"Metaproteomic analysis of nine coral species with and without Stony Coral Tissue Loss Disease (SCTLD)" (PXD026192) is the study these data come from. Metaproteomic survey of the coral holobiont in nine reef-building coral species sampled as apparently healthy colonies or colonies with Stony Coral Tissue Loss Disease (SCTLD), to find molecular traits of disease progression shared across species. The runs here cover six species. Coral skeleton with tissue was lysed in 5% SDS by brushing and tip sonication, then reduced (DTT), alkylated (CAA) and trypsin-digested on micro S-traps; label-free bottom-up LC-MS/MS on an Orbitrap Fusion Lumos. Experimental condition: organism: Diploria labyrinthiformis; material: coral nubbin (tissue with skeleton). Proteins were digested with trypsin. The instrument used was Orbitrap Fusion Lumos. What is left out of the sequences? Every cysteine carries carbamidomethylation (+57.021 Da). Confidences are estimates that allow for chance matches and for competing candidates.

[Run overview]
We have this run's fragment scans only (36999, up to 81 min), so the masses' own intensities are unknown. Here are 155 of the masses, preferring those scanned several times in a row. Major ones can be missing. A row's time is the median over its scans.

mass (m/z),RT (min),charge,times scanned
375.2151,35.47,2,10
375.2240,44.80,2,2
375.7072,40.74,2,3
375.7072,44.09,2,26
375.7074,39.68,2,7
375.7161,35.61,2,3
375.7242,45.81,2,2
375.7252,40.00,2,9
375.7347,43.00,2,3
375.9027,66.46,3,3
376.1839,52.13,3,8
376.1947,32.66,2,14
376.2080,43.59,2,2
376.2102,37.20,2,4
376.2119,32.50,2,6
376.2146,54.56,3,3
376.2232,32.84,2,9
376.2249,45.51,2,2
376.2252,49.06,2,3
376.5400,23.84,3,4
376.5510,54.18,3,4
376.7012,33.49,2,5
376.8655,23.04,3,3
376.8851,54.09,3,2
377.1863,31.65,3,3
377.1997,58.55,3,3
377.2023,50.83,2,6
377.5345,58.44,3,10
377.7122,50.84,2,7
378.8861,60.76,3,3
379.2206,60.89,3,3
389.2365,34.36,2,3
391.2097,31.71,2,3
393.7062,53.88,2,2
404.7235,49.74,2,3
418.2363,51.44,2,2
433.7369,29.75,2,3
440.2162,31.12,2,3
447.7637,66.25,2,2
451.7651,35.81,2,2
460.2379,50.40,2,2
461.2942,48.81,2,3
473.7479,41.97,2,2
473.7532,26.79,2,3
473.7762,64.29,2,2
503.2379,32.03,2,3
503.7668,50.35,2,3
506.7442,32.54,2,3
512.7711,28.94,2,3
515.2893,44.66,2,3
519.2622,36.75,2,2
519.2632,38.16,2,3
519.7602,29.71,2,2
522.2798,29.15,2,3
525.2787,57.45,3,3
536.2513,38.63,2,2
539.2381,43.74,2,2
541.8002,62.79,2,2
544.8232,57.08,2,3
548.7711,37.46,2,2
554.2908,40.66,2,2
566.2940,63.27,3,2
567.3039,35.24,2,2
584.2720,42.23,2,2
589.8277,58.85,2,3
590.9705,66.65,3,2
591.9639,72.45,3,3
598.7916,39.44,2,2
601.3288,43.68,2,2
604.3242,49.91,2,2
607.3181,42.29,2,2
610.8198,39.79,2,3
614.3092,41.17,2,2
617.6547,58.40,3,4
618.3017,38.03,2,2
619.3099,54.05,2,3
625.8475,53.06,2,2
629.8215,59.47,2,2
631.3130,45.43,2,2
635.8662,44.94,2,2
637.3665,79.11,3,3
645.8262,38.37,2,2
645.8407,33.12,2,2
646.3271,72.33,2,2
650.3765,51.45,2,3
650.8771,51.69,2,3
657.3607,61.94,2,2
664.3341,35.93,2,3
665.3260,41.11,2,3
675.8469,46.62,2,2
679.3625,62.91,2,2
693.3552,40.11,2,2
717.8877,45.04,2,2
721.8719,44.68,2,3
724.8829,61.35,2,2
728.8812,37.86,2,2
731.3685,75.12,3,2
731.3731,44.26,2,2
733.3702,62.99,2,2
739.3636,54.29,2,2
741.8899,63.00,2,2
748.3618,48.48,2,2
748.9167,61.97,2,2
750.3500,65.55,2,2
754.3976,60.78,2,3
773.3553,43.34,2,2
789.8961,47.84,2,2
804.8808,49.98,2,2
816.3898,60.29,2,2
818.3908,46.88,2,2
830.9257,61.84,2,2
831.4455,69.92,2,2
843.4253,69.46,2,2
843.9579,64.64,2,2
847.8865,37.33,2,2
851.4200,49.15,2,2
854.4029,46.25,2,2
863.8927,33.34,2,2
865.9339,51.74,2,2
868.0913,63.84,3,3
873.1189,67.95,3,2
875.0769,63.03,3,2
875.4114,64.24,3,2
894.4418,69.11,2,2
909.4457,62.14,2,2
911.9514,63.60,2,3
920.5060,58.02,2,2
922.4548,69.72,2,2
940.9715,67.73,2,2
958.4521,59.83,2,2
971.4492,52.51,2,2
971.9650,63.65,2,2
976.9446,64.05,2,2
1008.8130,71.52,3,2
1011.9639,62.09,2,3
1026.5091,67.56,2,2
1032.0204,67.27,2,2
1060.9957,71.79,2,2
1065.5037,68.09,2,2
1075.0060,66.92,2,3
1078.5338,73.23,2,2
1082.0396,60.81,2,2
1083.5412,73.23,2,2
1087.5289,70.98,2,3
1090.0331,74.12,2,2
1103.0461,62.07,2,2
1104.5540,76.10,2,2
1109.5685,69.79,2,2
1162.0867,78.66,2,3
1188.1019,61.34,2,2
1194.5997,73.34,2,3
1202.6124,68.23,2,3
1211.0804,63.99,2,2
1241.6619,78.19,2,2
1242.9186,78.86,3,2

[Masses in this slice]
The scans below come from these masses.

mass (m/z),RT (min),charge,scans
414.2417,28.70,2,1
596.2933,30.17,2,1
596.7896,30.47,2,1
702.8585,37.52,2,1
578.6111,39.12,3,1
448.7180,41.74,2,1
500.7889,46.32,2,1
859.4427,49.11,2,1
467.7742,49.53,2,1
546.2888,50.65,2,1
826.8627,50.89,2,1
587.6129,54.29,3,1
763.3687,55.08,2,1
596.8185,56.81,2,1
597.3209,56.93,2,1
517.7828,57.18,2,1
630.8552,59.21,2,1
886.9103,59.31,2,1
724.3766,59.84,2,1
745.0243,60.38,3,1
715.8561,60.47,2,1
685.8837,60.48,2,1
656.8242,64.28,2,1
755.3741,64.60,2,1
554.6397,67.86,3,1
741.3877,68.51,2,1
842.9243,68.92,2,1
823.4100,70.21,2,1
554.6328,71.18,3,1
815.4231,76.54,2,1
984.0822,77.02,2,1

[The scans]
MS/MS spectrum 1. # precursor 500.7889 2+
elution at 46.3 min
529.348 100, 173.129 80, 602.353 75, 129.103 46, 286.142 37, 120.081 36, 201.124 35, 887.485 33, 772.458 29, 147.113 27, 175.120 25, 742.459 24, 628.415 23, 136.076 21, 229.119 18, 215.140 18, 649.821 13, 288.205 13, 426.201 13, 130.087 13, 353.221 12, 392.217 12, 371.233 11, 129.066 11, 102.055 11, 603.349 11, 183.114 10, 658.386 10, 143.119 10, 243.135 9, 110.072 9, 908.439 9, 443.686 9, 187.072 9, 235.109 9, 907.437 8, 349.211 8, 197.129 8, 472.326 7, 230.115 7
Fragment annotation: y6 602.353, y1-H2O 129.103, b3 286.142, a2 201.124, y9 887.485, y8 772.458, y1 147.113, b2 229.119, y1-NH3 130.087, y4 392.217
ID: LDGLPLTSGK (secure)

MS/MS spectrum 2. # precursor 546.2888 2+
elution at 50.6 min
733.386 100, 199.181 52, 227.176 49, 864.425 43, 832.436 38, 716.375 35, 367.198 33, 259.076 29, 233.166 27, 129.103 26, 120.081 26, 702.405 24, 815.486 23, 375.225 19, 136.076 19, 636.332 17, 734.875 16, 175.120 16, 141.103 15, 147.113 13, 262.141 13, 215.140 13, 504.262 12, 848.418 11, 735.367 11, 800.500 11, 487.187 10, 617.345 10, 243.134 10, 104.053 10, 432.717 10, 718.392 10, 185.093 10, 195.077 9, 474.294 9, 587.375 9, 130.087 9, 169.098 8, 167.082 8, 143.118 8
Fragment annotation: b2-H2O 259.076, y1-H2O 129.103, y6 702.405, y7 815.486, y3 375.225, y1 147.113, y2 262.141, b4-H2O 487.187, M immonium 104.053, y4 474.294, y5 587.375, y1-NH3 130.087
ID: EM(ox)IDLVLDK (secure)

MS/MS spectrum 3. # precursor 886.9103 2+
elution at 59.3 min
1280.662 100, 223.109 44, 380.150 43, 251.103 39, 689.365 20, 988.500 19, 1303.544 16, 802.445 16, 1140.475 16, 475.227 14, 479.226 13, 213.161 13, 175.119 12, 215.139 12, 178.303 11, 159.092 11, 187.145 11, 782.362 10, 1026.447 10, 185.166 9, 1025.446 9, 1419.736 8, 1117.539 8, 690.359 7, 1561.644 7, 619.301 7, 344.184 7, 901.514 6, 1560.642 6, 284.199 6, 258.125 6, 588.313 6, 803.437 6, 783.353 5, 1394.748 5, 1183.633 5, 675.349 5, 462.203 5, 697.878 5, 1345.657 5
Fragment annotation: y10 1303.544, y9 1140.475, b2 213.161, y1 175.119, W immonium 159.092, y6 782.362, y8 isotope 1026.447, a2 185.166, y8 1025.446, y12 isotope 1561.644, y5 619.301, y12 1560.642, b3 284.199
ID: IVAWYDNEYGYSHR (secure)

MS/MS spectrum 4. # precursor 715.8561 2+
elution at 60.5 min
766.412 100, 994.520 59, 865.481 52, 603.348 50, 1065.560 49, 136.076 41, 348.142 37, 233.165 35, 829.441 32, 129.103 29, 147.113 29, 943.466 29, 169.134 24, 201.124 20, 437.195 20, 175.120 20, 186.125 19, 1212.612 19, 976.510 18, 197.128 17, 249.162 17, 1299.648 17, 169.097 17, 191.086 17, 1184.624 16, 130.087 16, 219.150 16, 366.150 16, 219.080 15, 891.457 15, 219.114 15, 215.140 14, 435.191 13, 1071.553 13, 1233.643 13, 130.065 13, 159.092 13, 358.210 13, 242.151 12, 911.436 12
Fragment annotation: y7 766.412, y9 994.520, y8 865.481, y6 603.348, y10 1065.560, Y immonium 136.076, b3-H2O 348.142, y1-H2O 129.103, y1 147.113, y9-H2O 976.510, a2 191.086, y1-NH3 130.087, b3 366.150, b2 219.080, internal FA 219.114, internal SFAE 435.191, y3-H2O 358.210, internal LQ 242.151
ID: MSFAEVYGGLQTK (secure)

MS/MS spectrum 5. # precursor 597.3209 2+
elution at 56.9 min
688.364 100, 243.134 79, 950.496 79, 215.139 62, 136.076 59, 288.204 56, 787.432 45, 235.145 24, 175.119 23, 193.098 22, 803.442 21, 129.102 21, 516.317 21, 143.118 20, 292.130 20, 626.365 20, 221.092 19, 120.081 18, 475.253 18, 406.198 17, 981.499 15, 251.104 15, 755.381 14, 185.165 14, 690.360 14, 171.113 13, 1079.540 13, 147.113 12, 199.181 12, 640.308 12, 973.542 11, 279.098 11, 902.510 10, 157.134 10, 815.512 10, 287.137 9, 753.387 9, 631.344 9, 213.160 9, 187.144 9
Fragment annotation: y6 688.364, b2 243.134, y8 950.496, a2 215.139, Y immonium 136.076, y2 288.204, y7 787.432, y1 175.119, y4 516.317, b3 406.198, y9 1079.540, y5 631.344
ID: LEYVGDLDLR as its M+1 isotope (secure)

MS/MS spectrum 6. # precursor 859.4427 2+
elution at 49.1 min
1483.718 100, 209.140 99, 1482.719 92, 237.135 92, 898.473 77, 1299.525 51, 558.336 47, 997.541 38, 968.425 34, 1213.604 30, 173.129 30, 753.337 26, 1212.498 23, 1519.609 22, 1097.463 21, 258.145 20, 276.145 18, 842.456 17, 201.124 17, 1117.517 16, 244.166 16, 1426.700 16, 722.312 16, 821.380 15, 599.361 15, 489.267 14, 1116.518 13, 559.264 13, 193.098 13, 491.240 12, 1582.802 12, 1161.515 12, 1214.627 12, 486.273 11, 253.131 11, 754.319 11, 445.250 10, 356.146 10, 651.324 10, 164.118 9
Fragment annotation: a2 209.140, b2 237.135, y10 898.473, y6 558.336, y11 997.541, y13 1213.604, b3-H2O 276.145, y5 445.250
ID: HVGPNTDVPAGDIGVGGR (probable)

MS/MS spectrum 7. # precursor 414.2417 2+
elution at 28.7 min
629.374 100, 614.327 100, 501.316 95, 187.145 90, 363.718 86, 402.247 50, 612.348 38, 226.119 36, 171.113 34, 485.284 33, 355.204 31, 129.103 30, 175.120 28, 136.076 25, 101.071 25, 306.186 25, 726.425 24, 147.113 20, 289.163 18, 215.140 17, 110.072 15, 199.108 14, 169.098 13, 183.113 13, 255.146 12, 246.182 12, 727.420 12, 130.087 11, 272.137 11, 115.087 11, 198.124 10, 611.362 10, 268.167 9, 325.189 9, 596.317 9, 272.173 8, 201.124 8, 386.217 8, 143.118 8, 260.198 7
Fragment annotation: y5 629.374, y4 501.316, y6(2+) 363.718, y3 402.247, y5-NH3 612.348, internal PQ 226.119, a2 171.113, y6-NH3(2+) 355.204, y1 175.120, Q immonium 101.071, y6 726.425, y2 289.163, b2 199.108, y2-NH3 272.137, internal PQ-CO 198.124, internal PQV 325.189
ID: TPQVLNR (secure)

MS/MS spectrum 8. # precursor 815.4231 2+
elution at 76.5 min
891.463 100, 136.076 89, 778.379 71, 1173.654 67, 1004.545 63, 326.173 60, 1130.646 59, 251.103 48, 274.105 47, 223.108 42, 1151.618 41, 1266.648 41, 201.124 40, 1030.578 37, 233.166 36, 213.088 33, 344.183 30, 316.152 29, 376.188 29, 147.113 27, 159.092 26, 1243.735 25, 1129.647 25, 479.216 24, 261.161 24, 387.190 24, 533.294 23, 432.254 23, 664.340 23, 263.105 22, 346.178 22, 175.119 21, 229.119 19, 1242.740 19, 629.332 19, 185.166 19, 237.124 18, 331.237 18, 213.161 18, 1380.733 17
Fragment annotation: y8 891.463, Y immonium 136.076, y7 778.379, y9 1004.545, b2 251.103, a2 223.108, y10 1151.618, y11 1266.648, y2-NH3 201.124, internal FI-CO 233.166, internal SLD 316.152, internal LDF 376.188, y1 147.113, b4 479.216, internal FI 261.161, internal SDLA 387.190, y5 533.294, y6 664.340, internal DF 263.105, b3-H2O 346.178, internal LD 229.119, y3 331.237
ID: YSLDFILNMSDLAK (probable)

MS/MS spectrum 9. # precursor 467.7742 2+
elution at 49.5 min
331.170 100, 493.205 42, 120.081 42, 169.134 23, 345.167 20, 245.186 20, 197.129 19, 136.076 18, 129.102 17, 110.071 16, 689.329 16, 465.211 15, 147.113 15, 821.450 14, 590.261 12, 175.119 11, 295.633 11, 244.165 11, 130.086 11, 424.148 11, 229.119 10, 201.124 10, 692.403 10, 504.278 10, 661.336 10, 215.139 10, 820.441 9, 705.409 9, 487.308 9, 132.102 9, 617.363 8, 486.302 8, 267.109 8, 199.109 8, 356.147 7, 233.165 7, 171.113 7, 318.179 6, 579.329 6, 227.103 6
Fragment annotation: F immonium 120.081, y1-H2O 129.102, y1 147.113, y8 821.450, y1-NH3 130.086, y5 504.278, b6 617.363, b2 171.113, b3 318.179
ID: LGFISVGNK (secure)

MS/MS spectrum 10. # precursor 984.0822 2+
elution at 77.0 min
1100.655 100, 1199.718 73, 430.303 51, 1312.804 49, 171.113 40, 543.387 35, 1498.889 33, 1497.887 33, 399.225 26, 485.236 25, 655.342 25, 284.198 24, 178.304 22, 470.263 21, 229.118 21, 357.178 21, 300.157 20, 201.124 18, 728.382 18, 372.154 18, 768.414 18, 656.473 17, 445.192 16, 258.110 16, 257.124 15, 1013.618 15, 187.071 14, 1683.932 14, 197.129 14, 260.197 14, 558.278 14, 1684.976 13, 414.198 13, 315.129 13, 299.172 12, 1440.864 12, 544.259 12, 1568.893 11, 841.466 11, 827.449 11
Fragment annotation: y10 1100.655, y11 1199.718, y4 430.303, y12 1312.804, b2 171.113, y5 543.387, y14 isotope 1498.889, y14 1497.887, b4 399.225, b7 655.342, b3 284.198, b5 470.263, internal ID 229.118, internal IDAG 357.178, internal IDA 300.157, internal ID-CO 201.124, internal DAGQ 372.154, b8 768.414, y6 656.473, internal SDEI 445.192, internal AGQ 257.124, y9 1013.618, internal DA 187.071, y16 1683.932, y2 260.197, internal GQL 299.172, y13 1440.864
ID: AVIDAGQLVSDEIILGLIK (secure)

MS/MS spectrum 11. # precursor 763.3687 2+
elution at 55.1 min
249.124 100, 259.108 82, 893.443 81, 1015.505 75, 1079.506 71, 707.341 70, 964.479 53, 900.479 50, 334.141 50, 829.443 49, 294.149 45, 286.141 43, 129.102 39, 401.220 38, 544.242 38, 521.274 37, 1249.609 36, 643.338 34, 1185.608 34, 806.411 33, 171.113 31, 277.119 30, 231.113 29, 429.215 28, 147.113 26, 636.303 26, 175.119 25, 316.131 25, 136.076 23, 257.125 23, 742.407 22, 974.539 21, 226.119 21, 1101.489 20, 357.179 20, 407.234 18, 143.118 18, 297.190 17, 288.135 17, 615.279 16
Fragment annotation: a2 249.124, b2-H2O 259.108, y8 893.443, y10-CH4SO 1015.505, y10 1079.506, y6 707.341, y9 964.479, y9-CH4SO 900.479, b3 334.141, y8-CH4SO 829.443, y2 294.149, internal GLD 286.141, y1-H2O 129.102, b5-H2O 544.242, y4 521.274, y12 1249.609, y6-CH4SO 643.338, y12-CH4SO 1185.608, y7 806.411, internal GL 171.113, b2 277.119, b4-H2O 429.215, y1 147.113, y5 636.303, b3-H2O 316.131, y7-CH4SO 742.407, b11-H2O 1101.489, internal GLDA 357.179, y3 407.234, internal GL-CO 143.118, b6-H2O 615.279
ID: EFGLDASVADNIM(ox)K (secure)

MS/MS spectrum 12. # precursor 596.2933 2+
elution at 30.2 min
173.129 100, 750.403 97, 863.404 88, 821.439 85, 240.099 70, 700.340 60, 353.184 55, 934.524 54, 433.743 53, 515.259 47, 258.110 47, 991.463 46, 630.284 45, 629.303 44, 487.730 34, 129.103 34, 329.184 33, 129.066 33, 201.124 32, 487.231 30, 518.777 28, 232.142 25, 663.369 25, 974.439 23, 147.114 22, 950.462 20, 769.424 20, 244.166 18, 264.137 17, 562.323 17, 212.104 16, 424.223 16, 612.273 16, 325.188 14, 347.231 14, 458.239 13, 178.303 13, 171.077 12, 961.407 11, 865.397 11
Fragment annotation: a2 173.129, y8 863.404, y7 700.340, y5 515.259, y9 991.463, y6 629.303, y9-H2O(2+) isotope 487.730, b3 329.184, b2 201.124, y9-H2O(2+) 487.231, y2 232.142, y9-NH3 974.439, y6-NH3 612.273, y4 458.239
ID: SIQYANGPEGR (secure)

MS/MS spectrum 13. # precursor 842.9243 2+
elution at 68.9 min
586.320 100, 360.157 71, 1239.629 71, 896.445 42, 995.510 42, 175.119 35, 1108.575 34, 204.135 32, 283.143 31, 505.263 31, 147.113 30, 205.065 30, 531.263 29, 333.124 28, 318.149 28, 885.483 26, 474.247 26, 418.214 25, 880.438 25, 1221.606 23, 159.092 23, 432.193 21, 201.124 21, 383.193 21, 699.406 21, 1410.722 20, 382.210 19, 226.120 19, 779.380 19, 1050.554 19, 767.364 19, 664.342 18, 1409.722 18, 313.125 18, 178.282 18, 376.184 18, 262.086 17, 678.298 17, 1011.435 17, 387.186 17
Fragment annotation: y10 1239.629, y7 896.445, y8 995.510, y9 1108.575, y4 505.263, y1 147.113, b4 333.124, internal M(ox)GI 318.149, y10-H2O 1221.606, y12 isotope 1410.722, b5-CH4SO 382.210, y12 1409.722, y3-NH3 387.186
ID: GAM(ox)GIMLVYDITQEK (secure)

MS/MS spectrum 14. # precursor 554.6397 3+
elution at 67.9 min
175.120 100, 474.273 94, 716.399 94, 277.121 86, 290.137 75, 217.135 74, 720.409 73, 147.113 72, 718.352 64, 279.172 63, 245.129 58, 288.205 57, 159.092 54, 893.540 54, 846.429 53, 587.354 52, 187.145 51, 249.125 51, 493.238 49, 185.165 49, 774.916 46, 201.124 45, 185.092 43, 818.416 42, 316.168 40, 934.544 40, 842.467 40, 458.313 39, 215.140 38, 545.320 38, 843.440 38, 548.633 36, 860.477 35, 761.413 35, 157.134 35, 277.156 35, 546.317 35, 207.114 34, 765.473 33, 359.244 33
Fragment annotation: y1 175.120, y6 716.399, b8 846.429, y5 587.354, y4 458.313, y3 359.244
ID: SSEKETALVEEVIAR as its M+1 isotope (probable)

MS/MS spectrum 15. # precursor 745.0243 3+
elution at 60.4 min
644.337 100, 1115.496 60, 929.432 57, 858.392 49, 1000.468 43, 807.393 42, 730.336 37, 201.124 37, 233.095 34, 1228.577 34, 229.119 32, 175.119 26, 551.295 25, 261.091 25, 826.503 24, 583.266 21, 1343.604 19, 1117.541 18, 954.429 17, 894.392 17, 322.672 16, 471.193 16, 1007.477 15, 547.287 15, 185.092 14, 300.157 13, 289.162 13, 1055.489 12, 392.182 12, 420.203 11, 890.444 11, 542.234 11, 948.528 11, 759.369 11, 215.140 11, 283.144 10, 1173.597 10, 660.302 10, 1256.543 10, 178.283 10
Fragment annotation: y6 644.337, y7 807.393, a2 201.124, b2 229.119, y1 175.119, y13 1343.604, y8 954.429, y6(2+) 322.672, y5 547.287, y9 1055.489, b3 392.182, b8 890.444, b7-H2O 759.369, b6-H2O 660.302, y12 1256.543
ID: DLYANTVLSGGSTM(ox)YPGISDR (secure)

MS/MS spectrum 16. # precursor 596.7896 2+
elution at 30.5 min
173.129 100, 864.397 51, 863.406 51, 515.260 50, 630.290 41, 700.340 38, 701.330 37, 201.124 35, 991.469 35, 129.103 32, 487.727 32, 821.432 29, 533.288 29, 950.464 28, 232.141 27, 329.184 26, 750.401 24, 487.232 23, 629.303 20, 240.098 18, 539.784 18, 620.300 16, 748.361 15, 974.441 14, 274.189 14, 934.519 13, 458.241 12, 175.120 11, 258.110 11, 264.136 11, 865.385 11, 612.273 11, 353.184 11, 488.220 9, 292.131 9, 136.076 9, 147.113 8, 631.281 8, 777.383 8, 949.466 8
Fragment annotation: a2 173.129, y8 863.406, y5 515.260, y7 700.340, b2 201.124, y9 991.469, y9-NH3(2+) 487.727, y2 232.141, b3 329.184, y9-H2O(2+) 487.232, y6 629.303, y9-NH3 974.441, y4 458.241, y1 175.120, internal QY-CO 264.136, y6-NH3 612.273, internal QY 292.131, Y immonium 136.076
ID: SIQYANGPEGR as its M+1 isotope (probable)

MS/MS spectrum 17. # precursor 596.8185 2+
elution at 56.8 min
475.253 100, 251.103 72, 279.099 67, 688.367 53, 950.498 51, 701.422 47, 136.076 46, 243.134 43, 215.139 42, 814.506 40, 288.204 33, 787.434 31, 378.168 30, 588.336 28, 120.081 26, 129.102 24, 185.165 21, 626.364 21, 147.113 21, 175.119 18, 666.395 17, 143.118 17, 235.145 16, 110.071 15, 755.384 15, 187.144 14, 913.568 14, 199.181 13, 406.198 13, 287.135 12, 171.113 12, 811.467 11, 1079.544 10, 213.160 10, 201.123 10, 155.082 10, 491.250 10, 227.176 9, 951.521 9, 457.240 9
Fragment annotation: y6 688.367, y8 950.498, Y immonium 136.076, b2 243.134, a2 215.139, y2 288.204, y7 787.434, y1 175.119, b3 406.198, y9 1079.544
ID: LEYVGDLDLR (probable)

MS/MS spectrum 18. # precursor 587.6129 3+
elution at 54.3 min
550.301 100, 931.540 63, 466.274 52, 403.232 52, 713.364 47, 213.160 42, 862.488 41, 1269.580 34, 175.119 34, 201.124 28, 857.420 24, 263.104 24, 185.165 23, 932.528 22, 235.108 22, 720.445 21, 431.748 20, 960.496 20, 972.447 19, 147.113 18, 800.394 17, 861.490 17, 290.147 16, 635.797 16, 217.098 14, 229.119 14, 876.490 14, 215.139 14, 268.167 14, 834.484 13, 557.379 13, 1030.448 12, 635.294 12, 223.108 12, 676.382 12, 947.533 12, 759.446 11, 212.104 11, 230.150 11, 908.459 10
Fragment annotation: y4 550.301, y3 403.232, y5 713.364, y11 1269.580, y1 175.119, b2 263.104, a2 235.108, y2 290.147, y11(2+) isotope 635.797, b10-H2O 1030.448, y11(2+) 635.294
ID: FDTKPGEDGTYFIDR (secure)

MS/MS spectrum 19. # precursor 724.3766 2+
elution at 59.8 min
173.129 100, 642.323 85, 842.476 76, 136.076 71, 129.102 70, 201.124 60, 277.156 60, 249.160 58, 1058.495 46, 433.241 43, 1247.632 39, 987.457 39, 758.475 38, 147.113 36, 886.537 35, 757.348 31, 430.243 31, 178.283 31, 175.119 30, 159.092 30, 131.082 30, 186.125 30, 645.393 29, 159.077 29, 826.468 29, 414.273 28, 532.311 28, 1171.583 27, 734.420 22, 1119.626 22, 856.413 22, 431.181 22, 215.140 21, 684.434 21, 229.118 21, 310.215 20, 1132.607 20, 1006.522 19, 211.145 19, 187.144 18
Fragment annotation: y6 642.323, Y immonium 136.076, b2 277.156, a2 249.160, y10 1058.495, y9 987.457, y7 757.348, y4 430.243, y1 175.119, y11 1171.583, y8 856.413
ID: YLIAMVDPDAPSR (probable)

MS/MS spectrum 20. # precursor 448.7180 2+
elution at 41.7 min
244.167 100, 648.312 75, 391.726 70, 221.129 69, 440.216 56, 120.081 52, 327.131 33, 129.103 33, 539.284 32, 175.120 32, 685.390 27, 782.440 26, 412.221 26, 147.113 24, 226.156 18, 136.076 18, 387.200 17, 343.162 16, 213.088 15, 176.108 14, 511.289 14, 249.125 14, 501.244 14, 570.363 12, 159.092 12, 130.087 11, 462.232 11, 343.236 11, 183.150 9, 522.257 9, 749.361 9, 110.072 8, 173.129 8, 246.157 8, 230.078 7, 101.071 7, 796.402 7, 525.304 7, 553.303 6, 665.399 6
Fragment annotation: y5 648.312, a2 221.129, F immonium 120.081, internal NPD 327.131, y1 175.120, y3 387.200, b2 249.125, y4 501.244
ID: TFFNPDR (favoured)

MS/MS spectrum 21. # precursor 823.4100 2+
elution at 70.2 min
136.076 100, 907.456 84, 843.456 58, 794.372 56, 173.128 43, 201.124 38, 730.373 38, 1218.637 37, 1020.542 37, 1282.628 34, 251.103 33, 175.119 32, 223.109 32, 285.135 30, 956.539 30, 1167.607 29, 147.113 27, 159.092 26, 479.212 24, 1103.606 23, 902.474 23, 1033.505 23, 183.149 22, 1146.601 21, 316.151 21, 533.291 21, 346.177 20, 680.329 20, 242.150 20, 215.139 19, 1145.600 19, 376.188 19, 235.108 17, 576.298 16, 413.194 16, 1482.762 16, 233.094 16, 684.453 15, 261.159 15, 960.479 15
Relative to scan 8, the neutral mass is about 15.97 Da heavier. Shared peaks include that scan's b2, b4, y1 and y5. Shifted by that mass: that scan's y6 to 680.329, y8 to 907.456, y9 to 1020.542, y10 to 1167.607, y11 to 1282.628.
Fragment annotation: Y immonium 136.076, y8 907.456, y8-CH4SO 843.456, y7 794.372, y2-NH3 201.124, y7-CH4SO 730.373, y11-CH4SO 1218.637, y9 1020.542, y11 1282.628, b2 251.103, a2 223.109, y9-CH4SO 956.539, y10 1167.607, y1 147.113, b4 479.212, y10-CH4SO 1103.606, internal SLD 316.151, y5 533.291, b3-H2O 346.177, y6 680.329, internal LDF 376.188, y13 1482.762, b2-H2O 233.094, internal FI 261.159
ID: YSLDFILNM(ox)SDLAK (probable)

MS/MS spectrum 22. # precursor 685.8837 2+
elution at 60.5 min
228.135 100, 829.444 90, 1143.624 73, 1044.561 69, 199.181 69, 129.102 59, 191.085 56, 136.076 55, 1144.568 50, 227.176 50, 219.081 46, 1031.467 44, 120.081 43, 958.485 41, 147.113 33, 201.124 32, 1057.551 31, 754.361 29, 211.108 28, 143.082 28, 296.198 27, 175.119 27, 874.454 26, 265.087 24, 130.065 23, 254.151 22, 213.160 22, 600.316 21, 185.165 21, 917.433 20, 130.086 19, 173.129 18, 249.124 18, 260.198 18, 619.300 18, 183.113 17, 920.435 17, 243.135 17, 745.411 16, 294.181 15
Fragment annotation: b2 228.135, y10 1143.624, y9 1044.561, y1-H2O 129.102, y1 147.113, b2-NH3 211.108, y7 874.454, y1-NH3 130.086, y2 260.198, y6 745.411
ID: VQVGLEELQDLK (secure)

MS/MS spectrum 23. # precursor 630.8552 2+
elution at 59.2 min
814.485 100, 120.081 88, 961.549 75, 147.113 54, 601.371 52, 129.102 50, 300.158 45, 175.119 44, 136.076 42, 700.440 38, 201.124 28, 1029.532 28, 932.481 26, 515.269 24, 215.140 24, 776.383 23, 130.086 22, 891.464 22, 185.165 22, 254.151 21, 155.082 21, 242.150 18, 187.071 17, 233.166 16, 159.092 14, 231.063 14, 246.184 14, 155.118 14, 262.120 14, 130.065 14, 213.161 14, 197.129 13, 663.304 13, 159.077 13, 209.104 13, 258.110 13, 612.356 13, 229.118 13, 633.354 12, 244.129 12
Fragment annotation: y8 814.485, F immonium 120.081, y9 961.549, y1 147.113, y6 601.371, y1-H2O 129.102, b3 300.158, y7 700.440, internal DL-CO 201.124, y1-NH3 130.086, internal IV-CO 185.165, internal AGI 242.150, b2 187.071, y2 246.184, internal FN 262.120, internal IV 213.161, a2 159.077, internal DL 229.118
ID: ADLFNVNAGIVK (secure)

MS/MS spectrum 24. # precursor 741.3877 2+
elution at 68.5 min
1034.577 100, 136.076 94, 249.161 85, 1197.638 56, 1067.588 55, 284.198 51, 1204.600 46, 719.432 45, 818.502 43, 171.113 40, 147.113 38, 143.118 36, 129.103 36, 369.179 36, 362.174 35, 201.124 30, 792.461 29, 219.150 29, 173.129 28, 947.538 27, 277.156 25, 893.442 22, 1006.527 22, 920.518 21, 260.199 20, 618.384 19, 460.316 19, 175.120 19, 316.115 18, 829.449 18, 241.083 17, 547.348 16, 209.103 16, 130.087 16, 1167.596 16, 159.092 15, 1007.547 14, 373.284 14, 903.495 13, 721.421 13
Fragment annotation: y9 1067.588, y1 147.113, y1-H2O 129.103, y7 792.461, y8 920.518, y4 460.316, b3 316.115, b2-H2O 241.083, y1-NH3 130.087, y8-NH3 903.495, y6 721.421
ID: EEGVFQAFNIVTK (secure)

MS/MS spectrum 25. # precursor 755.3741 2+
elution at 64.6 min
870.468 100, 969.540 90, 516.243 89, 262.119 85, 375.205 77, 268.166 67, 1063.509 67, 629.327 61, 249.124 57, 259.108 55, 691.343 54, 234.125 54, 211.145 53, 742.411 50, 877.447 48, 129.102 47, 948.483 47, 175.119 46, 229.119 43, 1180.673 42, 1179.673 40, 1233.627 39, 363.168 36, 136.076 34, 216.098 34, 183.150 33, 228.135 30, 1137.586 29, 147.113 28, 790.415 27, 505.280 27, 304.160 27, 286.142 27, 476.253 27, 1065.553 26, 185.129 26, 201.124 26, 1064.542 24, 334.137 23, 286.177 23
Against scan 11, this peptide measures about 15.99 Da lighter. Shared peaks include scan 11's b3 and y1. Shifted by that mass: scan 11's y4 to 505.280, y6 to 691.343, y7 to 790.415, y8 to 877.447, y9 to 948.483.
Fragment annotation: y10 1063.509, a2 249.124, b2-H2O 259.108, y6 691.343, y8 877.447, y1-H2O 129.102, y9 948.483, y12 1233.627, y1 147.113, y7 790.415, y4 505.280, internal GLD 286.142, b3 334.137
ID: EFGLDASVADNIMK (secure)

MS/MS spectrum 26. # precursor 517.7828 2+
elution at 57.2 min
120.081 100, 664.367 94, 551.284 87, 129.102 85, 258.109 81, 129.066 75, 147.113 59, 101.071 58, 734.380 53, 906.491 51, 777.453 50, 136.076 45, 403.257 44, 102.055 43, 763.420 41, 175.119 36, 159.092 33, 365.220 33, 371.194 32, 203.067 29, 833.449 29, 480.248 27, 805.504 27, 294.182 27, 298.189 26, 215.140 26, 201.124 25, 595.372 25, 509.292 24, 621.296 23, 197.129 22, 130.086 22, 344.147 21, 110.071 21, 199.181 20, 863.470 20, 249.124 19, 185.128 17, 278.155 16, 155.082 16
Fragment annotation: F immonium 120.081, y6 664.367, y5 551.284, y1-H2O 129.102, b3 258.109, b2 129.066, y1 147.113, a2 101.071, y8 906.491, y7 777.453, E immonium 102.055, y3 365.220, b4 371.194, y4 480.248, y2 294.182, y1-NH3 130.086, internal LA 185.128
ID: GAELLADAFK (secure)

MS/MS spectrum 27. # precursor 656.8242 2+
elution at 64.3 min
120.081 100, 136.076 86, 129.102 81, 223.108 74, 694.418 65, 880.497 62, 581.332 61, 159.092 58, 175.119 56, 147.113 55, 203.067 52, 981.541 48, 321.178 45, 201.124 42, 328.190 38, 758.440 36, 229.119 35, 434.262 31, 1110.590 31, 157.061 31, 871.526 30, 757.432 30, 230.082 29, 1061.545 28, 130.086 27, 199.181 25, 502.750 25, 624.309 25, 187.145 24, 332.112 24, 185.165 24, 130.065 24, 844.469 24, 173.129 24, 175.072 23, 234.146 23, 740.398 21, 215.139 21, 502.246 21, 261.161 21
Fragment annotation: F immonium 120.081, y1-H2O 129.102, y6 694.418, y7 880.497, y5 581.332, W immonium 159.092, y1 147.113, b2 203.067, y8 981.541, y3 321.178, internal LS 201.124, y4 434.262, y9 1110.590, y1-NH3 130.086, b3 332.112, internal LS-CO 173.129, a2 175.072, y2 234.146, internal IF 261.161
ID: SDETWIFLSSK (probable)

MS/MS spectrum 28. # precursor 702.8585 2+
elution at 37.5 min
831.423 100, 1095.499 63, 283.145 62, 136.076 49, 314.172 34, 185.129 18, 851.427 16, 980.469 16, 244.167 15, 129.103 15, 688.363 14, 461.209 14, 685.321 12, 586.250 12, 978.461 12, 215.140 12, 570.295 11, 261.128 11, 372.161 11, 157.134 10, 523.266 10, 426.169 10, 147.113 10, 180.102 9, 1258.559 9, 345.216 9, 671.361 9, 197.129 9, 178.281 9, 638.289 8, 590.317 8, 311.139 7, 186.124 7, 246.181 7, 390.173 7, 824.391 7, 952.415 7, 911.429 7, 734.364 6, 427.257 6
Fragment annotation: y9 831.423, b3 314.172, b2 185.129, y1-H2O 129.103, internal AELM(ox) 461.209, y10 978.461, internal ELM(ox)-H2O 372.161, a2 157.134, y1 147.113, y6 590.317, y2 246.181, internal ELM(ox) 390.173, y8 734.364, b4 427.257
ID: IAELM(ox)PGSSGAEVK (secure)

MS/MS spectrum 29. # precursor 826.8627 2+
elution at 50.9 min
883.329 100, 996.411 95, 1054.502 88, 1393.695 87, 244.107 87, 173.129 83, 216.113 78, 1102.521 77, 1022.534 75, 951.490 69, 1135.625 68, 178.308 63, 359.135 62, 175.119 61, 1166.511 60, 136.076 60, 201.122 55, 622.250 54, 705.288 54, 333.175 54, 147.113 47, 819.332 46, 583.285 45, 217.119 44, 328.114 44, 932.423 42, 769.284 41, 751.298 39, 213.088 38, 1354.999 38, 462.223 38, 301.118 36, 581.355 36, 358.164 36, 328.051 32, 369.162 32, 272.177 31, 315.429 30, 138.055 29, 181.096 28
Fragment annotation: y7 883.329, y8 996.411, b2 244.107, a2 216.113, y10-CH4SO 1102.521, b3 359.135, y10 1166.511, y5 622.250, y6-CH4SO 705.288, y3 333.175, y1 147.113, y7-CH4SO 819.332, y6 769.284, y4 462.223
ID: GWDQGLLNM(ox)CEGEK (secure)

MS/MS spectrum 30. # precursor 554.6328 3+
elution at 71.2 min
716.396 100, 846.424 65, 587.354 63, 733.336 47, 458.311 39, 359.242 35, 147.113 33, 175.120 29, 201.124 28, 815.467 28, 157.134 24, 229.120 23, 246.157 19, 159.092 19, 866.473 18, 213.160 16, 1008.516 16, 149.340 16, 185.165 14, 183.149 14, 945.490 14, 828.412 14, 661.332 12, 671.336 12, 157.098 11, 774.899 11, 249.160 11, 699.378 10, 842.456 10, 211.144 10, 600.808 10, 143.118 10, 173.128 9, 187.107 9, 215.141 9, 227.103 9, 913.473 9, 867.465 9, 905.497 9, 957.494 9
Fragment annotation: y6 716.396, b8 846.424, y5 587.354, b7 733.336, y4 458.311, y3 359.242, y1 175.120, internal VE-CO 201.124, y7 815.467, internal VE 229.120, y2 246.157, internal LV 213.160, internal LV-CO 185.165, b9 945.490, b8-H2O 828.412
ID: SSEKETALVEEVIAR as its M+1 isotope (secure)

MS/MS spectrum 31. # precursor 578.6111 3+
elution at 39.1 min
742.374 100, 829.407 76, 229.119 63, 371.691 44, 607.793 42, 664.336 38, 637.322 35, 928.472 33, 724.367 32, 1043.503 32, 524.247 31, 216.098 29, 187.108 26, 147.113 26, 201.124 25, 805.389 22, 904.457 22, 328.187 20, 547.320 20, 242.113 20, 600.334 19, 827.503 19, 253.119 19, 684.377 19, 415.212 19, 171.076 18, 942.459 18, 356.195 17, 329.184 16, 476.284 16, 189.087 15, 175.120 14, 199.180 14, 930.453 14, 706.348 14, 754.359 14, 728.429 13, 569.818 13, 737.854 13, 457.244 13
Fragment annotation: y11(2+) 607.793, y12(2+) 664.336, y5 547.320, b3-H2O 242.113, y6 684.377, b2-H2O 171.076, y8 942.459, y4 476.284, b2 189.087, y1 175.120, y13(2+) 737.854
ID: STAM(ox)LSNAEEHATLSR (secure)

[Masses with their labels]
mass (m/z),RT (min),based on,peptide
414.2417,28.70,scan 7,TPQVLNR
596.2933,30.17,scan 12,SIQYANGPEGR
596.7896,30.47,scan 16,SIQYANGPEGR as its M+1 isotope
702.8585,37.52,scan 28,IAELM(ox)PGSSGAEVK
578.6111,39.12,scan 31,STAM(ox)LSNAEEHATLSR
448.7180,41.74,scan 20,TFFNPDR (uncertain)
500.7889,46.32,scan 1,LDGLPLTSGK
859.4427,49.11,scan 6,HVGPNTDVPAGDIGVGGR
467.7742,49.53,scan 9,LGFISVGNK
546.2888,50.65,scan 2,EM(ox)IDLVLDK
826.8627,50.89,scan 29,GWDQGLLNM(ox)CEGEK
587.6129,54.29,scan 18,FDTKPGEDGTYFIDR
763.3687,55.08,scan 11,EFGLDASVADNIM(ox)K
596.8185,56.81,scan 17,LEYVGDLDLR
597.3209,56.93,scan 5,LEYVGDLDLR as its M+1 isotope
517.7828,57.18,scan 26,GAELLADAFK
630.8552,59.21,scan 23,ADLFNVNAGIVK
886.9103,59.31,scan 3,IVAWYDNEYGYSHR
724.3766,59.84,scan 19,YLIAMVDPDAPSR
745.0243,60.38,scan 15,DLYANTVLSGGSTM(ox)YPGISDR
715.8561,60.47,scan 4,MSFAEVYGGLQTK
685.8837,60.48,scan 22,VQVGLEELQDLK
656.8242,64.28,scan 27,SDETWIFLSSK
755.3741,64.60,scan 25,EFGLDASVADNIMK
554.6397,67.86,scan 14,SSEKETALVEEVIAR as its M+1 isotope
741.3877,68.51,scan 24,EEGVFQAFNIVTK
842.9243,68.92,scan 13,GAM(ox)GIMLVYDITQEK
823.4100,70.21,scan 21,YSLDFILNM(ox)SDLAK
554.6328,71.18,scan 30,SSEKETALVEEVIAR as its M+1 isotope
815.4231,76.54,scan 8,YSLDFILNMSDLAK
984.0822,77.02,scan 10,AVIDAGQLVSDEIILGLIK